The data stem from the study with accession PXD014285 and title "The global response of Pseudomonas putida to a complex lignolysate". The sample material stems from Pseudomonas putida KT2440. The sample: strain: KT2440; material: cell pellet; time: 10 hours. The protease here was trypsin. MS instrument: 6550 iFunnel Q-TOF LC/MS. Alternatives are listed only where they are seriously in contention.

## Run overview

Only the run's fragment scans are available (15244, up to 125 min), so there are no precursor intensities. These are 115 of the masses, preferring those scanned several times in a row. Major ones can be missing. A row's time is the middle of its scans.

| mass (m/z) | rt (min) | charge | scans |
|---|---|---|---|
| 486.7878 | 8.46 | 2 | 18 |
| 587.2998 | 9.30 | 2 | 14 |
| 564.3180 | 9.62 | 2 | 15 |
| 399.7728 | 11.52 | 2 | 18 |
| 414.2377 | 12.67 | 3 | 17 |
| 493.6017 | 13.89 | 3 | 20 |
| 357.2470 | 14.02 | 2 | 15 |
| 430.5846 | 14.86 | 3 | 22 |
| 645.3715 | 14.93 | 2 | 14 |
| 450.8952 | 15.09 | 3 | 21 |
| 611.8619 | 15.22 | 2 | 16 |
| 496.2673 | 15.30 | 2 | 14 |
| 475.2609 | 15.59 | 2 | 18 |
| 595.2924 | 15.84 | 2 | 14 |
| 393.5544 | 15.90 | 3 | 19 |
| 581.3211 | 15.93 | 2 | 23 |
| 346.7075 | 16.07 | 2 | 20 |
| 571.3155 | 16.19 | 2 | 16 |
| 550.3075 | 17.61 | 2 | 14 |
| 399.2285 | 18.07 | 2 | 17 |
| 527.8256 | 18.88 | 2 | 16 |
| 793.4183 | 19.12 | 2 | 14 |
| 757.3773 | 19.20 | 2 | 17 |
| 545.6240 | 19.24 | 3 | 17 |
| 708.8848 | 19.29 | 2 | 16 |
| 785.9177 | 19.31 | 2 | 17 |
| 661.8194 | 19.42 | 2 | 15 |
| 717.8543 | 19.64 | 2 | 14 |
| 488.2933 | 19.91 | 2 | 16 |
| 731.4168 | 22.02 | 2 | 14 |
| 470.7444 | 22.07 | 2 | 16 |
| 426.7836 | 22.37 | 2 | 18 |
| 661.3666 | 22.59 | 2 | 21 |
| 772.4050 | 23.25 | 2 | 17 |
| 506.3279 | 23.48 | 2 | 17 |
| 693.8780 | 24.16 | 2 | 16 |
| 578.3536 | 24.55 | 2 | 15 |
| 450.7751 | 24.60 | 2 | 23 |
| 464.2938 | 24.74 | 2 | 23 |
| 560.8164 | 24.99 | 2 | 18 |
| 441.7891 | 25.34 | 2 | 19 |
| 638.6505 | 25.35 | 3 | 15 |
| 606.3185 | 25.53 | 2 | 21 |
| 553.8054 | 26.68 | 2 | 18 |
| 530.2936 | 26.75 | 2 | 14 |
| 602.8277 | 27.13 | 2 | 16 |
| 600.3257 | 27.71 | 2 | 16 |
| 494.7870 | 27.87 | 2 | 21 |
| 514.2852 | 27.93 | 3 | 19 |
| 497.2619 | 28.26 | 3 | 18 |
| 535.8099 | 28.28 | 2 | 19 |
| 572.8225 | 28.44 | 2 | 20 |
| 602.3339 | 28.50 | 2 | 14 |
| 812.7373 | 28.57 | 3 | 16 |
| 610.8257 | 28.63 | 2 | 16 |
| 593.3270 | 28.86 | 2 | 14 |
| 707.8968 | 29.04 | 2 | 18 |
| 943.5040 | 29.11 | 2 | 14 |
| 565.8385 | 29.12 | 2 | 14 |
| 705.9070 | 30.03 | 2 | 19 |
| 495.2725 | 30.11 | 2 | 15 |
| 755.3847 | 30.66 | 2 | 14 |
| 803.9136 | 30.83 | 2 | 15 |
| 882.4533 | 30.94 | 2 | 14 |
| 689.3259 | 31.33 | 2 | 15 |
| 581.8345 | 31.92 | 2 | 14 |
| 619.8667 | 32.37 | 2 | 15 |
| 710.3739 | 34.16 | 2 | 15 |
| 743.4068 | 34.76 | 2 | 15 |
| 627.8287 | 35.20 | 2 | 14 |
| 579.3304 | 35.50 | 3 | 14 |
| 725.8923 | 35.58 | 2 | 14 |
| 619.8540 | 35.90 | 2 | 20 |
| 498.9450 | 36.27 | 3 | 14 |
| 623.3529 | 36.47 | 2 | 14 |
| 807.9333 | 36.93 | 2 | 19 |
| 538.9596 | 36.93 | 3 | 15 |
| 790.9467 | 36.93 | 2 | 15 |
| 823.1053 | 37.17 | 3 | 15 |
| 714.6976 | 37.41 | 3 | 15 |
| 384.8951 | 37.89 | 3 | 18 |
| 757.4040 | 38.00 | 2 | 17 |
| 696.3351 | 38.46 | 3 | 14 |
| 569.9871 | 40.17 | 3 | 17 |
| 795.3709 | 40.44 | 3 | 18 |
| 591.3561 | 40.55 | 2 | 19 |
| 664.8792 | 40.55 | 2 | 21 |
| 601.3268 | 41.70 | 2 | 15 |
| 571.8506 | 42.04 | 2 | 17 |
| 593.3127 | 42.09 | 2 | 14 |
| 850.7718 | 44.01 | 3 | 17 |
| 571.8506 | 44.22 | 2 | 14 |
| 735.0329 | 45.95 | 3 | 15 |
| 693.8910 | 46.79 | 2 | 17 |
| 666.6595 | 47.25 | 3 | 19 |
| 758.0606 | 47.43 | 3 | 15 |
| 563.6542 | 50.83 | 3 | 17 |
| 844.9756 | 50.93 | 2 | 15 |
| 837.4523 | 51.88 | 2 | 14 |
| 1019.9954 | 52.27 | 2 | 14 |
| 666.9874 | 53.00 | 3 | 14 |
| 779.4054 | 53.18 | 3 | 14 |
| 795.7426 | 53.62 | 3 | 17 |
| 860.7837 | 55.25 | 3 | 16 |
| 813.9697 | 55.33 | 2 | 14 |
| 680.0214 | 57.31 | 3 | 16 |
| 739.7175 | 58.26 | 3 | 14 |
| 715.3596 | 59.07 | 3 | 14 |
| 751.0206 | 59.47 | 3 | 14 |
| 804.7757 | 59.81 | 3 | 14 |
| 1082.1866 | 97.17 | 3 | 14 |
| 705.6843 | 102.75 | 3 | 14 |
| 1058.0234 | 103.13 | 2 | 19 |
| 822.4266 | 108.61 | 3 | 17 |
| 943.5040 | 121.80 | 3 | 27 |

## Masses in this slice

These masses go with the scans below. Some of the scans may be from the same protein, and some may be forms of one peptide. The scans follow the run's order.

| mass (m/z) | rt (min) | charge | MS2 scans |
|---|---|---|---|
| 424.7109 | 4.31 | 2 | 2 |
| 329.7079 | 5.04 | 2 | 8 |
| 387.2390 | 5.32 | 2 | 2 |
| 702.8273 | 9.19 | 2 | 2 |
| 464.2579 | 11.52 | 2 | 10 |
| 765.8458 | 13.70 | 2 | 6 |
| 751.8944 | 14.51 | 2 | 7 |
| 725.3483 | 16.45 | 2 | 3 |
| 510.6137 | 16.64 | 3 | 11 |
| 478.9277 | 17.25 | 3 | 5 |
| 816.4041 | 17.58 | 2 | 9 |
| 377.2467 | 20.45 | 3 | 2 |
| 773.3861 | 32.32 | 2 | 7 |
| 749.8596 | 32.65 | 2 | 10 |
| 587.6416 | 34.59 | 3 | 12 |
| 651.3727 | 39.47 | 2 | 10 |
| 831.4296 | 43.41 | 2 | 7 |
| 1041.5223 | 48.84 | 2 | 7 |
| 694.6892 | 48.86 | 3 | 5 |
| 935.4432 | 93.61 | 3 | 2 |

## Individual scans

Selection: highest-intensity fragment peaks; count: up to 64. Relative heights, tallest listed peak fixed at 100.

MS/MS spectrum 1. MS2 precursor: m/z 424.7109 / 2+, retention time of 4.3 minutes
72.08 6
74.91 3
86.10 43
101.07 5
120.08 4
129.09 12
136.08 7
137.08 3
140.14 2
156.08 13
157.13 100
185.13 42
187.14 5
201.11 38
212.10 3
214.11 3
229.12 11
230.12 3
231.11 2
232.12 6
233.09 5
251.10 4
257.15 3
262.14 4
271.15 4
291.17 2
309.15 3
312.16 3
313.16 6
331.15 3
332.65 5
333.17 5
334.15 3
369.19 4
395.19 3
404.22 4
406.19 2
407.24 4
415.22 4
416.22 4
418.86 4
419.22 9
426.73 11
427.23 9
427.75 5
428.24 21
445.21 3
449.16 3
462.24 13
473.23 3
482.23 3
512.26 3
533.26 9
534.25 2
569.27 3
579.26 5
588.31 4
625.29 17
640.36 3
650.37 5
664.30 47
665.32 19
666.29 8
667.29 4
Peak annotations:
* 262.14 = y2+ +DK
* 333.17 = y3+ +A
* 404.22 = y4+ +A
* 533.26 = y5+ +E
* 664.30 = y6+ +M
* 332.65 = y6++
* 185.13 = b2+ +AI
* 445.21 = b4+ +ME
* 569.27 = b6-H2O+
* 157.13 = a2+
* 86.10 = imm(L/I)
First choice: AIMEAADK (99%)
From: Fructose-1,6-bisphosphate aldolase (fba, Q88D67)

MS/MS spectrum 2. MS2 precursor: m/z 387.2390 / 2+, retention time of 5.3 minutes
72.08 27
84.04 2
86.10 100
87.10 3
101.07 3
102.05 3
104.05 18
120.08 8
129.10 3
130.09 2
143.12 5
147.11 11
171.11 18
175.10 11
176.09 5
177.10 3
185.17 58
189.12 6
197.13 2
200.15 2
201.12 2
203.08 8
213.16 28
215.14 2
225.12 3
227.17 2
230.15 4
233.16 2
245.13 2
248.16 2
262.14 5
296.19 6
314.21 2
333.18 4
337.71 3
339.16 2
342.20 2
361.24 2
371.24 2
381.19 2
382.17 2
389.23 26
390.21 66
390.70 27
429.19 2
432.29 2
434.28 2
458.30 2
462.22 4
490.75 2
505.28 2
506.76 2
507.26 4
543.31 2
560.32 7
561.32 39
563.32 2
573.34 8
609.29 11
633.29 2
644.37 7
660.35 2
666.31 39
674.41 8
Peak annotations:
* 147.11 = y1+ +K
* 248.16 = y2+ +T
* 361.24 = y3+ +I
* 432.29 = y4+ +A
* 561.32 = y5+ +E
* 674.41 = y6+ +I
* 337.71 = y6++
* 213.16 = b2+ +VI
* 342.20 = b3+ +E
* 129.10 = y1-H2O+
* 130.09 = y1-NH3+
* 230.15 = y2-H2O+
* 543.31 = y5-H2O+
* 185.17 = a2+
* 314.21 = a3+
* 72.08 = imm(V)
* 86.10 = imm(L/I)
* 102.05 = imm(E)
* 87.10 = imm(L/I) M+1
First choice: VIEAITK (90%)
From: Activator of NRII(GlnL/NtrB) phosphatase (glnK, Q88CE7)

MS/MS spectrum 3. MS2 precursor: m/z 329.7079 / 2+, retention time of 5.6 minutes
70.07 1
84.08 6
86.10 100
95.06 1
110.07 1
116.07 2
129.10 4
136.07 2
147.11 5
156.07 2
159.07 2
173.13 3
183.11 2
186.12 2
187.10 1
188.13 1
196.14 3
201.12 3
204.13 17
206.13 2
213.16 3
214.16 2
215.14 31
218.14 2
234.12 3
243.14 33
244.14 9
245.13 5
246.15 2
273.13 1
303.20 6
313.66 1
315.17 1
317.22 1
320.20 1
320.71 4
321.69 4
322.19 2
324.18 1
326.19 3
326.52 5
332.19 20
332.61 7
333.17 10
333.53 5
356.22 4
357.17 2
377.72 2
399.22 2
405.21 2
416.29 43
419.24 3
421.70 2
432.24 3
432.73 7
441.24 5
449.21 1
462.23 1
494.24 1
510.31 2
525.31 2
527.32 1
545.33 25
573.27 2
Peak annotations: no assignments
First choice: unknown

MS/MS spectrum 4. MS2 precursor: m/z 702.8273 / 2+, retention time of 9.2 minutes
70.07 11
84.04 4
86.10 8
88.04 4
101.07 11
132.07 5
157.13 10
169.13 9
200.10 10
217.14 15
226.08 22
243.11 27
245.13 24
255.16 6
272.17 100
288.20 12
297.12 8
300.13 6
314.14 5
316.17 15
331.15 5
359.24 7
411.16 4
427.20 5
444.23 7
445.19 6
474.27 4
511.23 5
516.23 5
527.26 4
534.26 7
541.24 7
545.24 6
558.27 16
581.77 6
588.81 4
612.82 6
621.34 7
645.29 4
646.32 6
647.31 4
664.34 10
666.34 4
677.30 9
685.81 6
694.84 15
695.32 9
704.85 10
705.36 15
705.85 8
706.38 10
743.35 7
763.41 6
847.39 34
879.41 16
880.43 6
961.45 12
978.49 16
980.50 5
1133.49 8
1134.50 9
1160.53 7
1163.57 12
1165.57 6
Peak annotations:
* 272.17 = y2+ +PR
* 534.26 = y4+ +FD
* 847.39 = y7+ +PSE
* 961.45 = y8+ +N
* 545.24 = y9++ +Q
* 1160.53 = y10+ +A
* 245.13 = b2+ +LM
* 316.17 = b3+ +A
* 444.23 = b4+ +Q
* 558.27 = b5+ +N
* 1133.49 = b10+
* 645.29 = y5-H2O+
* 427.20 = b4-NH3+
* 541.24 = b5-NH3+
* 217.14 = a2+
* 200.10 = AQ internal
* 314.14 = AQN internal
* 70.07 = imm(P)
* 84.04 = imm(E-H2O)
* 86.10 = imm(L/I)
* 101.07 = imm(Q)
* 1134.50 = b10+ M+1
First choice: LMAQNPSEFDPR (99%)
From: Fructose-1,6-bisphosphate aldolase (fba, Q88D67)
Further peaks fit a co-eluting peptide: NQGQVEEFDAIR, charge 2, m/z 703.33; its peaks: b2+ 243.11, y2+ 288.20, y4+ 474.27, y7+ 879.41, y8+ 978.49, y10+ 1163.57

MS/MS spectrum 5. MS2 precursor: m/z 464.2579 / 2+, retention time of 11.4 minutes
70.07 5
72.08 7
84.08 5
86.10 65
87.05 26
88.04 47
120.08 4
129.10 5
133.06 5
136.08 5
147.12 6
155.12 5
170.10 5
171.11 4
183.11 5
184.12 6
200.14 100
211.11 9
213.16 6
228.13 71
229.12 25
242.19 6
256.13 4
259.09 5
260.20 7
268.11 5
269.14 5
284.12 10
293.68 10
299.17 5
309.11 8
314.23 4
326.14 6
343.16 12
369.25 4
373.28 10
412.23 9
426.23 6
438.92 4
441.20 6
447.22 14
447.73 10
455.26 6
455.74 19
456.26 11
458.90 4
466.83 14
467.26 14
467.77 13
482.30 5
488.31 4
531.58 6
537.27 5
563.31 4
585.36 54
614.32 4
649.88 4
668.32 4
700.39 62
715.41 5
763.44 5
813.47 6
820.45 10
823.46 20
Peak annotations:
* 147.12 = y1+ +K
* 260.20 = y2+ +L
* 373.28 = y3+ +L
* 488.31 = y4+ +D
* 585.36 = y5+ +P
* 700.39 = y6+ +D
* 813.47 = y7+ +L
* 228.13 = b2+ +NL
* 343.16 = b3+ +D
* 668.32 = b6+ +PDL
* 129.10 = y1-H2O+
* 242.19 = y2-H2O+
* 211.11 = b2-NH3+
* 326.14 = b3-NH3+
* 87.05 = a1+
* 200.14 = a2+
* 455.26 = precursor-H2O++
* 455.74 = precursor-NH3++
* 441.20 = LDPD internal
* 70.07 = imm(P)
* 86.10 = imm(L/I)
* 88.04 = imm(D)
First choice: NLDPDLLK (99%)
From: Spermidine/putrescine ABC transporter-periplasmic subunit (spuD, Q88CJ9)

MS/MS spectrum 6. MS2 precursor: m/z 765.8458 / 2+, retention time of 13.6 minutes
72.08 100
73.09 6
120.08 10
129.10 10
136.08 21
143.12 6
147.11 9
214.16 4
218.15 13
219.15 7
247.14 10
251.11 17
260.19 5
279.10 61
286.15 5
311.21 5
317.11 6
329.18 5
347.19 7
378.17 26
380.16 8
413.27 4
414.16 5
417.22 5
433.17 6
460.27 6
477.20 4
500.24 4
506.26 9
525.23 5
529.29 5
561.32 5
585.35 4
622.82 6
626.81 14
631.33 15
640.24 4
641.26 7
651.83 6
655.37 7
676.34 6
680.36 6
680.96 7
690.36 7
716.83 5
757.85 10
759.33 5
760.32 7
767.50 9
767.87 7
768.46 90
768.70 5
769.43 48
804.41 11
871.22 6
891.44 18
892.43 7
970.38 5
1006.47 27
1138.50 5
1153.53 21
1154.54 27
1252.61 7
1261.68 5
Peak annotations:
* 147.11 = y1+ +K
* 218.15 = y2+ +A
* 347.19 = y3+ +E
* 460.27 = y4+ +L
* 561.32 = y5+ +T
* 690.36 = y6+ +E
* 804.41 = y7+ +N
* 891.44 = y8+ +S
* 1006.47 = y9+ +D
* 1153.53 = y10+ +F
* 1252.61 = y11+ +V
* 626.81 = y11++
* 279.10 = b2+ +YD
* 378.17 = b3+ +V
* 525.23 = b4+ +F
* 970.38 = b8+
* 129.10 = y1-H2O+
* 329.18 = y3-H2O+
* 251.11 = a2+
* 219.15 = VF-CO internal
* 247.14 = VF internal
* 317.11 = DSN internal
* 72.08 = imm(V)
* 120.08 = imm(F)
* 136.08 = imm(Y)
* 73.09 = imm(V) M+1
* 1154.54 = y10+ M+1
First choice: YDVFDSNETLEAK (99%)
From: Spermidine/putrescine ABC transporter-periplasmic subunit (spuD, Q88CJ9)

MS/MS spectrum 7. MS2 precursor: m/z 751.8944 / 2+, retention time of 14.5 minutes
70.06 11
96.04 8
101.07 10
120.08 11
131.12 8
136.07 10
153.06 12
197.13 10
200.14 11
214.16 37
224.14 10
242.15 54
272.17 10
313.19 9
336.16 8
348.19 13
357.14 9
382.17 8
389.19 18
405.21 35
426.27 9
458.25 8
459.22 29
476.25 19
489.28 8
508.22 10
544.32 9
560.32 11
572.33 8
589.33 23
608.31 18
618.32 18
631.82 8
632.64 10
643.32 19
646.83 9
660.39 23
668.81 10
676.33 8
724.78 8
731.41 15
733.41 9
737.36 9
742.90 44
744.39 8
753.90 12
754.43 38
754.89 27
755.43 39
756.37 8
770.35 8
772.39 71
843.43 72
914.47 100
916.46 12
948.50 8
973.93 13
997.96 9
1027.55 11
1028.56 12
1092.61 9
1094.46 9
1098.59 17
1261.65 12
Peak annotations:
* 489.28 = y4+
* 560.32 = y5+ +A
* 772.39 = y7+ +PD
* 843.43 = y8+ +A
* 914.47 = y9+ +A
* 1027.55 = y10+ +I
* 1098.59 = y11+ +A
* 1261.65 = y12+ +Y
* 242.15 = b2+ +QL
* 405.21 = b3+ +Y
* 476.25 = b4+ +A
* 589.33 = b5+ +I
* 731.41 = b7+ +AA
* 459.22 = b4-NH3+
* 101.07 = a1+
* 214.16 = a2+
* 742.90 = precursor-H2O++
* 348.19 = LYA internal
* 70.06 = imm(P)
* 136.07 = imm(Y)
* 1028.56 = y10+ M+1
First choice: QLYAIAAPDASVQR (99%)
From: Spermidine/putrescine ABC transporter-periplasmic subunit (spuD, Q88CJ9)

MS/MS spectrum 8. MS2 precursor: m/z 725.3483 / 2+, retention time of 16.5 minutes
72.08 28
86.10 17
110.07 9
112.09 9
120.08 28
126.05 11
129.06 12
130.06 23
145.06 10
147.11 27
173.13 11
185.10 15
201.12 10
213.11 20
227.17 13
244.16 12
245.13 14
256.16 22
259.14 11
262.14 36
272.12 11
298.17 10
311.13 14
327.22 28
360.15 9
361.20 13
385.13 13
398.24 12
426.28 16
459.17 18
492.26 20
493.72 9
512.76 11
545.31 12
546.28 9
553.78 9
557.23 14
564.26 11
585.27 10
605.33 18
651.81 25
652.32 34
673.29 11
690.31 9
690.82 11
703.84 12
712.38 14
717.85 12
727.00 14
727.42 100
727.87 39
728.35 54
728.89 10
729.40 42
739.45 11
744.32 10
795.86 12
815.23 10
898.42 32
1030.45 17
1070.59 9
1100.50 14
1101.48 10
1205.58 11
Peak annotations:
* 147.11 = y1+ +K
* 262.14 = y2+ +D
* 361.20 = y3+ +V
* 605.33 = y5+ +PF
* 1205.58 = y12+
* 651.81 = y13++ +P
* 245.13 = b2+ +FP
* 360.15 = b3+ +N[Deamidated]
* 673.29 = b7+
* 744.32 = b8+ +A
* 72.08 = imm(V)
* 120.08 = imm(F)
* 652.32 = y13++ M+1
First choice: FPN[Deamidated]GNAAATPFVDK (95%)
From: Spermidine/putrescine ABC transporter-periplasmic subunit (spuD, Q88CJ9)

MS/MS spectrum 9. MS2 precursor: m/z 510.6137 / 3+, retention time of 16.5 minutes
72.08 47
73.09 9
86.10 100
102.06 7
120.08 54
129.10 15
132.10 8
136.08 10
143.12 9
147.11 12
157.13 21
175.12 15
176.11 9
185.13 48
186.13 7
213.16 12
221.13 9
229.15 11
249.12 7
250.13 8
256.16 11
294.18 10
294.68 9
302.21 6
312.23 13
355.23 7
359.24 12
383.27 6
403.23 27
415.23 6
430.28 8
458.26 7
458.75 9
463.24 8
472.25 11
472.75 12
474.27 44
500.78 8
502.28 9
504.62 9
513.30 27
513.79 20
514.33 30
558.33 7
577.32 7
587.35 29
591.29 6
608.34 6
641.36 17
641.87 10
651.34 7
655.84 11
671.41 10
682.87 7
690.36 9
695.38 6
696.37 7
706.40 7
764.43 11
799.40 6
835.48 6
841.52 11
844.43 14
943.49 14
Peak annotations:
* 175.12 = y1+ +R
* 403.23 = y3+ +ID
* 587.35 = y5+ +LA
* 294.18 = y5++
* 577.32 = y11++
* 641.36 = y12++ +K
* 249.12 = b2+ +FT
* 474.27 = b4+ +KP
* 844.43 = b8+
* 943.49 = b9+ +V
* 472.25 = b9++
* 682.87 = y13-H2O++
* 463.24 = b9-H2O++
* 221.13 = a2+
* 504.62 = precursor-H2O+++
* 157.13 = LA-CO internal
* 185.13 = LA internal
* 213.16 = VL internal
* 72.08 = imm(V)
* 86.10 = imm(L/I)
* 120.08 = imm(F)
* 73.09 = imm(V) M+1
* 186.13 = LA internal M+1
* 472.75 = b9++ M+1
First choice: FTKPPTGDVLAIDR (99%)
From: Fructose-1,6-bisphosphate aldolase (fba, Q88D67)

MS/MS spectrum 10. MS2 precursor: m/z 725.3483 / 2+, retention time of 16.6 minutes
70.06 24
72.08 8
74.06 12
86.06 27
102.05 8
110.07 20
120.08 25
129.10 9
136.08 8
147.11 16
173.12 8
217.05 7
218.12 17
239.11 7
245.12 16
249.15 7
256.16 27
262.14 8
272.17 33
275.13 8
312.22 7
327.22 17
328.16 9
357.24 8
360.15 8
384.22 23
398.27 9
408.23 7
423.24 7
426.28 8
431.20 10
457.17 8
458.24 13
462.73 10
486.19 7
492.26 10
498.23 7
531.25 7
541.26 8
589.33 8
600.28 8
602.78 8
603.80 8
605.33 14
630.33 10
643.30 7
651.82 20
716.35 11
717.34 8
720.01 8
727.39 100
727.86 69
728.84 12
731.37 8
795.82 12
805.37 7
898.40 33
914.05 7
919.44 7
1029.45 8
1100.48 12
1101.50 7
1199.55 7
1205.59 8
Same precursor as scan 8 and at about the same time. Recurring here: that scan's b2+, b3+, y1+, y2+, y5+, y12+ and y13++.
Peak annotations:
* 147.11 = y1+ +K
* 262.14 = y2+ +D
* 605.33 = y5+ +PFV
* 1205.59 = y12+
* 651.82 = y13++ +P
* 245.12 = b2+ +FP
* 360.15 = b3+ +N[Deamidated]
* 643.30 = y13-NH3++
* 716.35 = precursor-H2O++
* 70.06 = imm(P)
* 72.08 = imm(V)
* 74.06 = imm(T)
* 120.08 = imm(F)
First choice: FPN[Deamidated]GNAAATPFVDK (65%)
From: Spermidine/putrescine ABC transporter-periplasmic subunit (spuD, Q88CJ9), if the peptide is right

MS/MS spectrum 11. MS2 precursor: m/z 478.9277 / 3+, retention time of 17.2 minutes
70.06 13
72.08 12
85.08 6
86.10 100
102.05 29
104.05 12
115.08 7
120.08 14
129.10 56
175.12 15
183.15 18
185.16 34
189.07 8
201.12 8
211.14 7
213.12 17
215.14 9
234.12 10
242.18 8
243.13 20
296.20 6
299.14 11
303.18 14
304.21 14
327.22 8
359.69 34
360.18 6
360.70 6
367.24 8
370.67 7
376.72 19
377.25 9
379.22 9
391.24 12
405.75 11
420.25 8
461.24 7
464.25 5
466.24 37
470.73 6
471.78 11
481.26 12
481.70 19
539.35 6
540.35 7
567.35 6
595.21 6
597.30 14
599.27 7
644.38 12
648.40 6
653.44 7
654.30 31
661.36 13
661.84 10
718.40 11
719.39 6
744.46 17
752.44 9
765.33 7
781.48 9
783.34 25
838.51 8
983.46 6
Peak annotations:
* 175.12 = y1+ +R
* 303.18 = y2+ +Q
* 466.24 = y3+ +Y
* 299.14 = y4++ +M
* 654.30 = y5+ +G
* 783.34 = y6+ +E
* 983.46 = y8+ +SL
* 597.30 = y10++ +PI
* 661.36 = y11++ +K
* 242.18 = b2+ +IK
* 539.35 = b5+ +PIS
* 781.48 = b7+ +LE
* 391.24 = b7++
* 838.51 = b8+ +G
* 765.33 = y6-H2O+
* 70.06 = imm(P)
* 86.10 = imm(L/I)
* 104.05 = imm(M)
First choice: IKPISLEGMYQR (98%)
From: Fructose-1,6-bisphosphate aldolase (fba, Q88D67)

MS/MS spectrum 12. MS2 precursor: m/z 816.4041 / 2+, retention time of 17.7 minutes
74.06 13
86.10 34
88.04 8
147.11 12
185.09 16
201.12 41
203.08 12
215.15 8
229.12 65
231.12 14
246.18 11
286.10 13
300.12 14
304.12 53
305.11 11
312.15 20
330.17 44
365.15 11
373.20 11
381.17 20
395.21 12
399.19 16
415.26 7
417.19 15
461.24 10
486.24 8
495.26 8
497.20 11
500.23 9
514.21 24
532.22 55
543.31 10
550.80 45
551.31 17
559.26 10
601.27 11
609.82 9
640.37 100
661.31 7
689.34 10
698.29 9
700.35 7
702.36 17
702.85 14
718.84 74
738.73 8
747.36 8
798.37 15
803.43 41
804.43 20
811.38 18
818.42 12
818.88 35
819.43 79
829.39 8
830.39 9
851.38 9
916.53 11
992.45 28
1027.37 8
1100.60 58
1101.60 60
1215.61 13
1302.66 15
Peak annotations:
* 147.11 = y1+ +K
* 246.18 = y2+ +V
* 543.31 = y5+ +PAE
* 640.37 = y6+ +P
* 803.43 = y7+ +Y
* 916.53 = y8+ +I
* 1100.60 = y10+ +PS
* 550.80 = y10++
* 1215.61 = y11+ +D
* 1302.66 = y12+ +S
* 702.36 = y13++ +T
* 229.12 = b2+ +DI
* 330.17 = b3+ +T
* 417.19 = b4+ +S
* 532.22 = b5+ +D
* 829.39 = b8+ +PSI
* 992.45 = b9+ +Y
* 312.15 = b3-H2O+
* 399.19 = b4-H2O+
* 514.21 = b5-H2O+
* 698.29 = b7-H2O+
* 811.38 = b8-H2O+
* 88.04 = a1+
* 201.12 = a2+
* 185.09 = PS internal
* 300.12 = SDP internal
* 304.12 = TSD internal
* 74.06 = imm(T)
* 86.10 = imm(L/I)
* 830.39 = b8+ M+1
* 1101.60 = y10+ M+1
First choice: DITSDPSIYPPAEVK (99%)
From: Spermidine/putrescine ABC transporter-periplasmic subunit (spuD, Q88CJ9)

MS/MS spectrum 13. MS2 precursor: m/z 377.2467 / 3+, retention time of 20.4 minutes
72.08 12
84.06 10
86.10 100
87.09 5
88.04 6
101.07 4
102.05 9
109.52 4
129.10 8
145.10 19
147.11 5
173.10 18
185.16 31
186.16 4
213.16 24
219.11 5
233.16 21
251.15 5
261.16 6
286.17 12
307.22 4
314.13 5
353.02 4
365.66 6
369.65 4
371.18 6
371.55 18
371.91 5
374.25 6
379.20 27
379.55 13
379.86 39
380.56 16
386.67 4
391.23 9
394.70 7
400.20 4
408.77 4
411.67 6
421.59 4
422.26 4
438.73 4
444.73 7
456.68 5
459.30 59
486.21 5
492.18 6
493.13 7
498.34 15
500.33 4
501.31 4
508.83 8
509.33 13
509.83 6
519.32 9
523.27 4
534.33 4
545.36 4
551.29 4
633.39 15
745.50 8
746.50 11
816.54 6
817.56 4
Peak annotations:
* 147.11 = y1+ +K
* 391.23 = y3+ +PF
* 519.32 = y4+ +K
* 745.50 = y6+ +II
* 816.54 = y7+ +A
* 408.77 = y7++
* 459.30 = y8++ +T
* 508.83 = y9++ +V
* 213.16 = b2+ +LV
* 498.34 = b5+ +TAI
* 129.10 = y1-H2O+
* 185.16 = a2+
* 286.17 = TAI internal
* 72.08 = imm(V)
* 86.10 = imm(L/I)
First choice: LVTAIIKPFK (99%)
From: Activator of NRII(GlnL/NtrB) phosphatase (glnK, Q88CE7)

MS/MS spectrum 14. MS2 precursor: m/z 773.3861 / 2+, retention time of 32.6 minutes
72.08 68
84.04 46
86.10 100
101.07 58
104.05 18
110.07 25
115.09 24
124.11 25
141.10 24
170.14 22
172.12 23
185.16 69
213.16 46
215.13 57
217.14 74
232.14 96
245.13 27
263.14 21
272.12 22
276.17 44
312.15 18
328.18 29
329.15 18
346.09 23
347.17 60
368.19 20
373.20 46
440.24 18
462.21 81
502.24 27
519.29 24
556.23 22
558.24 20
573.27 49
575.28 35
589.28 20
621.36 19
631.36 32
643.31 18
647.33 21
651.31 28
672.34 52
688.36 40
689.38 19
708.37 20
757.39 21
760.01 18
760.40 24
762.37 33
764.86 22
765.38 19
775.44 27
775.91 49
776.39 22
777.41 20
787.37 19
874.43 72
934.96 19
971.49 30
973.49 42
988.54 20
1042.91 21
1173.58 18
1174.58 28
Peak annotations:
* 276.17 = y2+ +TR
* 647.33 = y5+ +EIE
* 213.16 = b2+ +VI
* 328.18 = b3+ +D
* 558.24 = b5+ +DD
* 971.49 = y8-NH3+
* 185.16 = a2+
* 346.09 = DDD internal
* 72.08 = imm(V)
* 84.04 = imm(E-H2O)
* 86.10 = imm(L/I)
First choice: VIDDDLLDEIETR (90%)
From: Signal recognition particle receptor FtsY (ftsY, Q88CR9)

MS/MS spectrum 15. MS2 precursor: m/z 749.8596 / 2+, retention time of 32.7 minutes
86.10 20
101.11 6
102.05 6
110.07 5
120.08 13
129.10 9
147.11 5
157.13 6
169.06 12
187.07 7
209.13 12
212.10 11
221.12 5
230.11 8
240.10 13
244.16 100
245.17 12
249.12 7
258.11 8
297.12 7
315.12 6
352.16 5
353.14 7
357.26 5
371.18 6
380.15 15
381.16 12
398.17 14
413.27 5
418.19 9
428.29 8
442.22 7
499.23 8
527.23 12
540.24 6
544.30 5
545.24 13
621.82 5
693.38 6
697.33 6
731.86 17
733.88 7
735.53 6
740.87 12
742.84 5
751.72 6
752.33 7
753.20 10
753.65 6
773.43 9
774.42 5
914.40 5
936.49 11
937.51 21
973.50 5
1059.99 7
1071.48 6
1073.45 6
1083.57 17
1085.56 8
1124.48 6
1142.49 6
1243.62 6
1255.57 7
Peak annotations:
* 147.11 = y1+ +K
* 357.26 = y3+ +IP
* 428.29 = y4+ +A
* 773.43 = y7+ +DMV
* 936.49 = y8+ +Y
* 1083.57 = y9+ +F
* 187.07 = b2+ +EG
* 258.11 = b3+ +A
* 1142.49 = b11+
* 1255.57 = b12+ +I
* 169.06 = b2-H2O+
* 240.10 = b3-H2O+
* 297.12 = b4-H2O+
* 398.17 = b5-H2O+
* 545.24 = b6-H2O+
* 1124.48 = b11-H2O+
* 230.11 = a3+
* 740.87 = precursor-H2O++
* 86.10 = imm(L/I)
First choice: EGAGTFYDMVAIPK (99%)
From: Spermidine/putrescine ABC transporter-periplasmic subunit (spuD, Q88CJ9)

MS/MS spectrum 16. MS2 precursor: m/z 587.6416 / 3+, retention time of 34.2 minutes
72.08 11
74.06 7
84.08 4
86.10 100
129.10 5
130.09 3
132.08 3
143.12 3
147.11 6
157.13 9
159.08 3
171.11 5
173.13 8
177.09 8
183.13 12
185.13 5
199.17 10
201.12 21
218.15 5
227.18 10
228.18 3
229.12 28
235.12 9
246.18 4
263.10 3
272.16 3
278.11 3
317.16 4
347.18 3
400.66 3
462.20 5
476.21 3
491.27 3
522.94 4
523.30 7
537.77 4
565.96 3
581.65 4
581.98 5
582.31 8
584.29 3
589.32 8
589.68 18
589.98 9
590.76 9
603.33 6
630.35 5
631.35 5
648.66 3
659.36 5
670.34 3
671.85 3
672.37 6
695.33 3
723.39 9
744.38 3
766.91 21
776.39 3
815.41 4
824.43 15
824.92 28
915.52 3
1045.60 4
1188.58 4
Peak annotations:
* 147.11 = y1+ +K
* 74.06 = y1++
* 218.15 = y2+ +A
* 1045.60 = y9+
* 523.30 = y9++
* 630.35 = y11++ +DV
* 723.39 = y12++ +W
* 766.91 = y13++ +S
* 824.43 = y14++ +D
* 229.12 = b2+ +ID
* 129.10 = y1-H2O+
* 130.09 = y1-NH3+
* 815.41 = y14-H2O++
* 201.12 = a2+
* 157.13 = IA-CO internal
* 185.13 = IA internal
* 72.08 = imm(V)
* 84.08 = imm(K-NH3)
* 86.10 = imm(L/I)
* 824.92 = y14++ M+1
First choice: IDSWDVVFKPENIAK (99%)
From: Spermidine/putrescine ABC transporter-periplasmic subunit (spuD, Q88CJ9)

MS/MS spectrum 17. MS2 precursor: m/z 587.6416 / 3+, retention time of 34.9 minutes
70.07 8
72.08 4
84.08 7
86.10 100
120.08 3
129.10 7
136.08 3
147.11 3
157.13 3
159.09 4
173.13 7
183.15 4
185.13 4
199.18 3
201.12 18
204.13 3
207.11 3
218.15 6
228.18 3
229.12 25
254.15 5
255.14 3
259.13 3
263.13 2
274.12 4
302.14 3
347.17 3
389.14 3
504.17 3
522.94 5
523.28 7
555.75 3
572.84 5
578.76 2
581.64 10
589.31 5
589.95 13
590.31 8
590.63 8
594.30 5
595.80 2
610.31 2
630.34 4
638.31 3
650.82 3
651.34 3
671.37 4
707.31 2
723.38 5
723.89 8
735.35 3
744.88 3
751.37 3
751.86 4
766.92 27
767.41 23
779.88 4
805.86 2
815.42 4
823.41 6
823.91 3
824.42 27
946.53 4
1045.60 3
Same precursor as scan 16. Shared peaks include scan 16's b2+, y1+, y2+, y9+, y12++, y13++ and y14++.
Peak annotations:
* 147.11 = y1+ +K
* 218.15 = y2+ +A
* 671.37 = y6+
* 946.53 = y8+ +FK
* 1045.60 = y9+ +V
* 572.84 = y10++ +V
* 723.38 = y12++ +WD
* 766.92 = y13++ +S
* 824.42 = y14++ +D
* 229.12 = b2+ +ID
* 594.30 = b10++
* 129.10 = y1-H2O+
* 815.42 = y14-H2O++
* 201.12 = a2+
* 581.64 = precursor-H2O+++
* 157.13 = IA-CO internal
* 185.13 = IA internal
* 274.12 = SW internal
* 389.14 = DSW internal
* 504.17 = DSWD internal
* 70.07 = imm(P)
* 72.08 = imm(V)
* 84.08 = imm(K-NH3)
* 86.10 = imm(L/I)
* 120.08 = imm(F)
* 159.09 = imm(W)
* 723.89 = y12++ M+1
First choice: IDSWDVVFKPENIAK (99%)
From: Spermidine/putrescine ABC transporter-periplasmic subunit (spuD, Q88CJ9)

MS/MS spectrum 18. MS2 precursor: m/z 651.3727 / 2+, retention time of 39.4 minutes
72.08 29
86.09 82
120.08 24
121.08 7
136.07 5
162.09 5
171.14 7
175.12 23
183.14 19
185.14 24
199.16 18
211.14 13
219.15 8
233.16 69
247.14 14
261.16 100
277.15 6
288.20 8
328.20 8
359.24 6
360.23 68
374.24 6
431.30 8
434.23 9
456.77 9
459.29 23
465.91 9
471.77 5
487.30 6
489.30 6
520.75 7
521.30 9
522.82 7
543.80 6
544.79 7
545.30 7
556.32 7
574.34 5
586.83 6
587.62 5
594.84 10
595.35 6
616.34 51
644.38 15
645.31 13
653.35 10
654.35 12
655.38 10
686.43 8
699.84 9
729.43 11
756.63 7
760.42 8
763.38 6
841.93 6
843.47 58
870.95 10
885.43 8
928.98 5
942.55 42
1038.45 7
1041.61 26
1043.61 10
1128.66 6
Peak annotations:
* 175.12 = y1+ +R
* 288.20 = y2+ +I
* 359.24 = y3+ +A
* 487.30 = y4+ +Q
* 616.34 = y5+ +E
* 729.43 = y6+ +L
* 843.47 = y7+ +N
* 942.55 = y8+ +V
* 471.77 = y8++
* 1041.61 = y9+ +V
* 521.30 = y9++
* 594.84 = y10++ +F
* 261.16 = b2+ +IF
* 360.23 = b3+ +V
* 459.29 = b4+ +V
* 686.43 = b6+ +NL
* 556.32 = b5-NH3+
* 233.16 = a2+
* 72.08 = imm(V)
* 86.09 = imm(L/I)
* 120.08 = imm(F)
First choice: IFVVNLEQAIR (90%)
From: Activator of NRII(GlnL/NtrB) phosphatase (glnK, Q88CE7)

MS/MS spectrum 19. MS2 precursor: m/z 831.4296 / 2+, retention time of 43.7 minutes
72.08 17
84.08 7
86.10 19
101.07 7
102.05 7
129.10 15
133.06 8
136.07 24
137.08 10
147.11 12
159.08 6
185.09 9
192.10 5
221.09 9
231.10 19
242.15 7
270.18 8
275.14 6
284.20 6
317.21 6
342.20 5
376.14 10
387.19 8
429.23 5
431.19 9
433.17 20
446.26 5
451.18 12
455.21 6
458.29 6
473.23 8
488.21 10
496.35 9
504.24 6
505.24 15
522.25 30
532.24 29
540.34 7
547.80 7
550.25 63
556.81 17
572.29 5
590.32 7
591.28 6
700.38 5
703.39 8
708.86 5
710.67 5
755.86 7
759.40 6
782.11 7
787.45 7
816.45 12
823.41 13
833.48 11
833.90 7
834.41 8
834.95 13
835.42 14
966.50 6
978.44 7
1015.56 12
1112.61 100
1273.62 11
Peak annotations:
* 147.11 = y1+ +K
* 446.26 = y4+ +EGI
* 787.45 = y7+ +EIV
* 1015.56 = y9+ +VE
* 1112.61 = y10+ +P
* 556.81 = y10++
* 231.10 = b2+ +ET
* 451.18 = b4+ +YG
* 550.25 = b5+ +V
* 129.10 = y1-H2O+
* 429.23 = y4-NH3+
* 433.17 = b4-H2O+
* 532.24 = b5-H2O+
* 102.05 = a1+
* 522.25 = a5+
* 221.09 = YG internal
* 342.20 = EIV internal
* 455.21 = PVEE internal
* 72.08 = imm(V)
* 84.08 = imm(K-NH3)
* 86.10 = imm(L/I)
* 136.07 = imm(Y)
First choice: ETYGVPVEEIVEGIK (99%)
From: Fructose-1,6-bisphosphate aldolase (fba, Q88D67)

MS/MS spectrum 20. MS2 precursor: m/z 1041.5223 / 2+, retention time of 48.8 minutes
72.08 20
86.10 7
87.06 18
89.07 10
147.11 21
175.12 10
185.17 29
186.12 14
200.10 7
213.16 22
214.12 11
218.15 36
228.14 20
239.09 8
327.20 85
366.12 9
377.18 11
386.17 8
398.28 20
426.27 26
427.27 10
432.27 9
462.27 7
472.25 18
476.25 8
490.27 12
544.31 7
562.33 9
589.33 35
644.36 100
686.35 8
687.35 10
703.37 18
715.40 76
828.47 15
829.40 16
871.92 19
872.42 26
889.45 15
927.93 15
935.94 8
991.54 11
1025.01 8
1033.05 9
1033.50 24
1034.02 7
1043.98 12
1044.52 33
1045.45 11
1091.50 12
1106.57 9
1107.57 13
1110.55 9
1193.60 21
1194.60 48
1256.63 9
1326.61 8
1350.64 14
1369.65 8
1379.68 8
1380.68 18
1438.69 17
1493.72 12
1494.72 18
Peak annotations:
* 147.11 = y1+ +K
* 218.15 = y2+ +A
* 432.27 = y4+ +TI
* 644.36 = y6+ +PD
* 715.40 = y7+ +A
* 828.47 = y8+ +I
* 991.54 = y9+ +Y
* 1106.57 = y10+ +D
* 1193.60 = y11+ +S
* 1379.68 = y12+ +W
* 1493.72 = y13+ +N
* 213.16 = b2+ +VL
* 327.20 = b3+ +N
* 426.27 = b4+ +V
* 589.33 = b5+ +Y
* 703.37 = b6+ +N
* 889.45 = b7+ +W
* 1091.50 = b9+ +SD
* 1438.69 = b12+ +YIA
* 686.35 = b6-NH3+
* 872.42 = b7-NH3+
* 1350.64 = b11-NH3+
* 185.17 = a2+
* 186.12 = NV-CO internal
* 214.12 = NV internal
* 228.14 = LN internal
* 490.27 = LNVY internal
* 72.08 = imm(V)
* 86.10 = imm(L/I)
* 87.06 = imm(N)
* 1107.57 = y10+ M+1
* 1494.72 = y13+ M+1
First choice: VLNVYNWSDYIAPDTIAK (99%)
From: Spermidine/putrescine ABC transporter-periplasmic subunit (spuD, Q88CJ9)

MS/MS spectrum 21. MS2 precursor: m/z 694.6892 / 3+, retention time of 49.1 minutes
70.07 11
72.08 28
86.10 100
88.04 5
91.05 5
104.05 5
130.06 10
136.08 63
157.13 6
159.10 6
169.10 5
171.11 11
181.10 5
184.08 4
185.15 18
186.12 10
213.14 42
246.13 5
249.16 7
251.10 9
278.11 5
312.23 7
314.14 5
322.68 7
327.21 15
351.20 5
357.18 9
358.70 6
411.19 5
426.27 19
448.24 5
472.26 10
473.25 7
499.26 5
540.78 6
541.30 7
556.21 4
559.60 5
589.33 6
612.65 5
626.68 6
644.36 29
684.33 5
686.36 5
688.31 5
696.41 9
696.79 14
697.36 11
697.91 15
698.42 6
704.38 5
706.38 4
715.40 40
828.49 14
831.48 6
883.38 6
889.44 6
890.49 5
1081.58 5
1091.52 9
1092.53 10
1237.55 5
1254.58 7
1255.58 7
The same neutral mass as scan 20, in a different charge state and at about the same time. Recurring here: scan 20's b3+, b4+, b5+, b7+, b9+, y6+, y7+ and y8+.
Peak annotations:
* 644.36 = y6+
* 322.68 = y6++
* 715.40 = y7+ +A
* 828.49 = y8+ +I
* 327.21 = b3+ +VLN
* 426.27 = b4+ +V
* 589.33 = b5+ +Y
* 889.44 = b7+ +NW
* 1091.52 = b9+ +SD
* 1254.58 = b10+ +Y
* 686.36 = b6-NH3+
* 1237.55 = b10-NH3+
* 278.11 = YN internal
* 314.14 = PDT internal
* 70.07 = imm(P)
* 72.08 = imm(V)
* 86.10 = imm(L/I)
* 88.04 = imm(D)
* 136.08 = imm(Y)
* 1092.53 = b9+ M+1
* 1255.58 = b10+ M+1
First choice: VLNVYNWSDYIAPDTIAK (90%)
From: Spermidine/putrescine ABC transporter-periplasmic subunit (spuD, Q88CJ9)

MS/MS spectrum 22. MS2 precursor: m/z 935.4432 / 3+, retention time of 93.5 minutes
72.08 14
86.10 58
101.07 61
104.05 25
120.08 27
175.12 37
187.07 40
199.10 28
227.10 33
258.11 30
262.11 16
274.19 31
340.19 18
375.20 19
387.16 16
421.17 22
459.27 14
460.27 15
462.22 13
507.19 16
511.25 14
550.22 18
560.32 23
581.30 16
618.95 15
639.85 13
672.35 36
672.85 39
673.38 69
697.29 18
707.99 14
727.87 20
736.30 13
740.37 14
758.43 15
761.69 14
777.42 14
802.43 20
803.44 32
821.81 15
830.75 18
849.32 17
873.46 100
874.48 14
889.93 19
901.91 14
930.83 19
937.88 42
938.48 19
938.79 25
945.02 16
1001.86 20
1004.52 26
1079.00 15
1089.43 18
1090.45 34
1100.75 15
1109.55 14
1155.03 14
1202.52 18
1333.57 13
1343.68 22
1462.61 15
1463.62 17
Peak annotations:
* 175.12 = y1+ +R
* 274.19 = y2+ +V
* 459.27 = y4+ +NA
* 560.32 = y5+ +T
* 802.43 = y7+ +EI
* 873.46 = y8+ +A
* 1004.52 = y9+ +M
* 1343.68 = y12+ +PEI
* 672.35 = y12++
* 187.07 = b2+ +DA
* 258.11 = b3+ +A
* 421.17 = b4+ +Y
* 550.22 = b5+ +E
* 697.29 = b6+ +F
* 1089.43 = b9+ +MNF
* 1202.52 = b10+ +L
* 1333.57 = b11+ +M
* 727.87 = y13-NH3++
* 227.10 = PE internal
* 340.19 = PEI internal
* 72.08 = imm(V)
* 86.10 = imm(L/I)
* 101.07 = imm(Q)
* 104.05 = imm(M)
* 120.08 = imm(F)
* 672.85 = y12++ M+1
First choice: DAAYEFMNFLMQPEIMAEITNAVR (90%)
From: Spermidine/putrescine ABC transporter-periplasmic subunit (spuD, Q88CJ9)

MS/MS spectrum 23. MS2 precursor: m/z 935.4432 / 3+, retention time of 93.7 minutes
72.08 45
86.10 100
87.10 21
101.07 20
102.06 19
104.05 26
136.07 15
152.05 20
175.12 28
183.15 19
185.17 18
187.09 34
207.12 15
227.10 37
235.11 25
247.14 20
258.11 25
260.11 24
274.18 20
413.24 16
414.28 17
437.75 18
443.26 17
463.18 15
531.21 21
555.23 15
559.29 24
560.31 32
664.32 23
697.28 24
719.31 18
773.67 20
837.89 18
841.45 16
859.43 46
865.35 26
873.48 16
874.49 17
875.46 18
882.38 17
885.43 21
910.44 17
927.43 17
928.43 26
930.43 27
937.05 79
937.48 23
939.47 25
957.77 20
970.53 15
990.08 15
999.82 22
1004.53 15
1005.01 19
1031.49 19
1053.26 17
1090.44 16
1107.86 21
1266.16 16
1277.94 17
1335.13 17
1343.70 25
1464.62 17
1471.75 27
Peak annotations:
* 175.12 = y1+ +R
* 560.31 = y5+
* 873.48 = y8+ +AEI
* 1004.53 = y9+ +M
* 1343.70 = y12+ +PEI
* 1471.75 = y13+ +Q
* 258.11 = b3+ +DAA
* 72.08 = imm(V)
* 86.10 = imm(L/I)
* 101.07 = imm(Q)
* 104.05 = imm(M)
* 136.07 = imm(Y)
* 874.49 = y8+ M+1
First choice: DAAYQFMDFLMQPEIMAEITNAVR (45%); else DAAYKFMDFLMQPEIMAEITNAVR (5%); else DAAYEFMNFLMQPEIMAEITNAVR (5%)
More than one sequence is compatible with the scan.

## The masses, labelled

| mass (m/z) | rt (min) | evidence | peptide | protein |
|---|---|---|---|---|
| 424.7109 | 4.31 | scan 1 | AIMEAADK | fba |
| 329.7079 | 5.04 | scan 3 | unknown | - |
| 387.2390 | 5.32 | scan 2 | VIEAITK | glnK |
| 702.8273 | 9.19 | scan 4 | LMAQNPSEFDPR | fba |
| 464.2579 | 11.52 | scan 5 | NLDPDLLK | spuD |
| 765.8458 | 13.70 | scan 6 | YDVFDSNETLEAK | spuD |
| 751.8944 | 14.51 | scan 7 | QLYAIAAPDASVQR | spuD |
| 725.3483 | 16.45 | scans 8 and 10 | FPN[Deamidated]GNAAATPFVDK | spuD |
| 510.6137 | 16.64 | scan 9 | FTKPPTGDVLAIDR | fba |
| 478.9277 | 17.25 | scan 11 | IKPISLEGMYQR | fba |
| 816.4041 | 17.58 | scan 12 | DITSDPSIYPPAEVK | spuD |
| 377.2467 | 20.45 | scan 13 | LVTAIIKPFK | glnK |
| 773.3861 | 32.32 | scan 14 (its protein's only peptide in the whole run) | VIDDDLLDEIETR | ftsY (rests on one peptide) |
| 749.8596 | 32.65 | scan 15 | EGAGTFYDMVAIPK | spuD |
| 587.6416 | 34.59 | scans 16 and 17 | IDSWDVVFKPENIAK | spuD |
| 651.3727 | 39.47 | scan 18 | IFVVNLEQAIR | glnK |
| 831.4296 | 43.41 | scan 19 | ETYGVPVEEIVEGIK | fba |
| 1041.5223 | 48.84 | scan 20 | VLNVYNWSDYIAPDTIAK | spuD |
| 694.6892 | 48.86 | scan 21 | VLNVYNWSDYIAPDTIAK | spuD |
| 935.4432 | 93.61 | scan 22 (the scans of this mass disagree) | DAAYEFMNFLMQPEIMAEITNAVR | spuD |

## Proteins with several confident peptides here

- Scans 1, 4, 9, 11 and 19: 5 peptides of Fructose-1,6-bisphosphate aldolase (fba, Q88D67). These scans cover residues 33-40, 203-216, 254-268, 291-302 and 332-343 of its 354 residues.
- Scans 2, 13 and 18: 3 peptides of Activator of NRII(GlnL/NtrB) phosphatase (glnK, Q88CE7). These scans cover residues 3-12, 73-79 and 91-101 of its 112 residues.
- Scans 5, 6, 7, 8, 12, 15, 16, 17, 20, 21 and 22: 9 peptides of Spermidine/putrescine ABC transporter-periplasmic subunit (spuD, Q88CJ9). These scans cover residues 27-44, 55-67, 107-114, 153-167, 266-279, 285-337 and 339-352 of its 365 residues. Scan 10 may belong here too.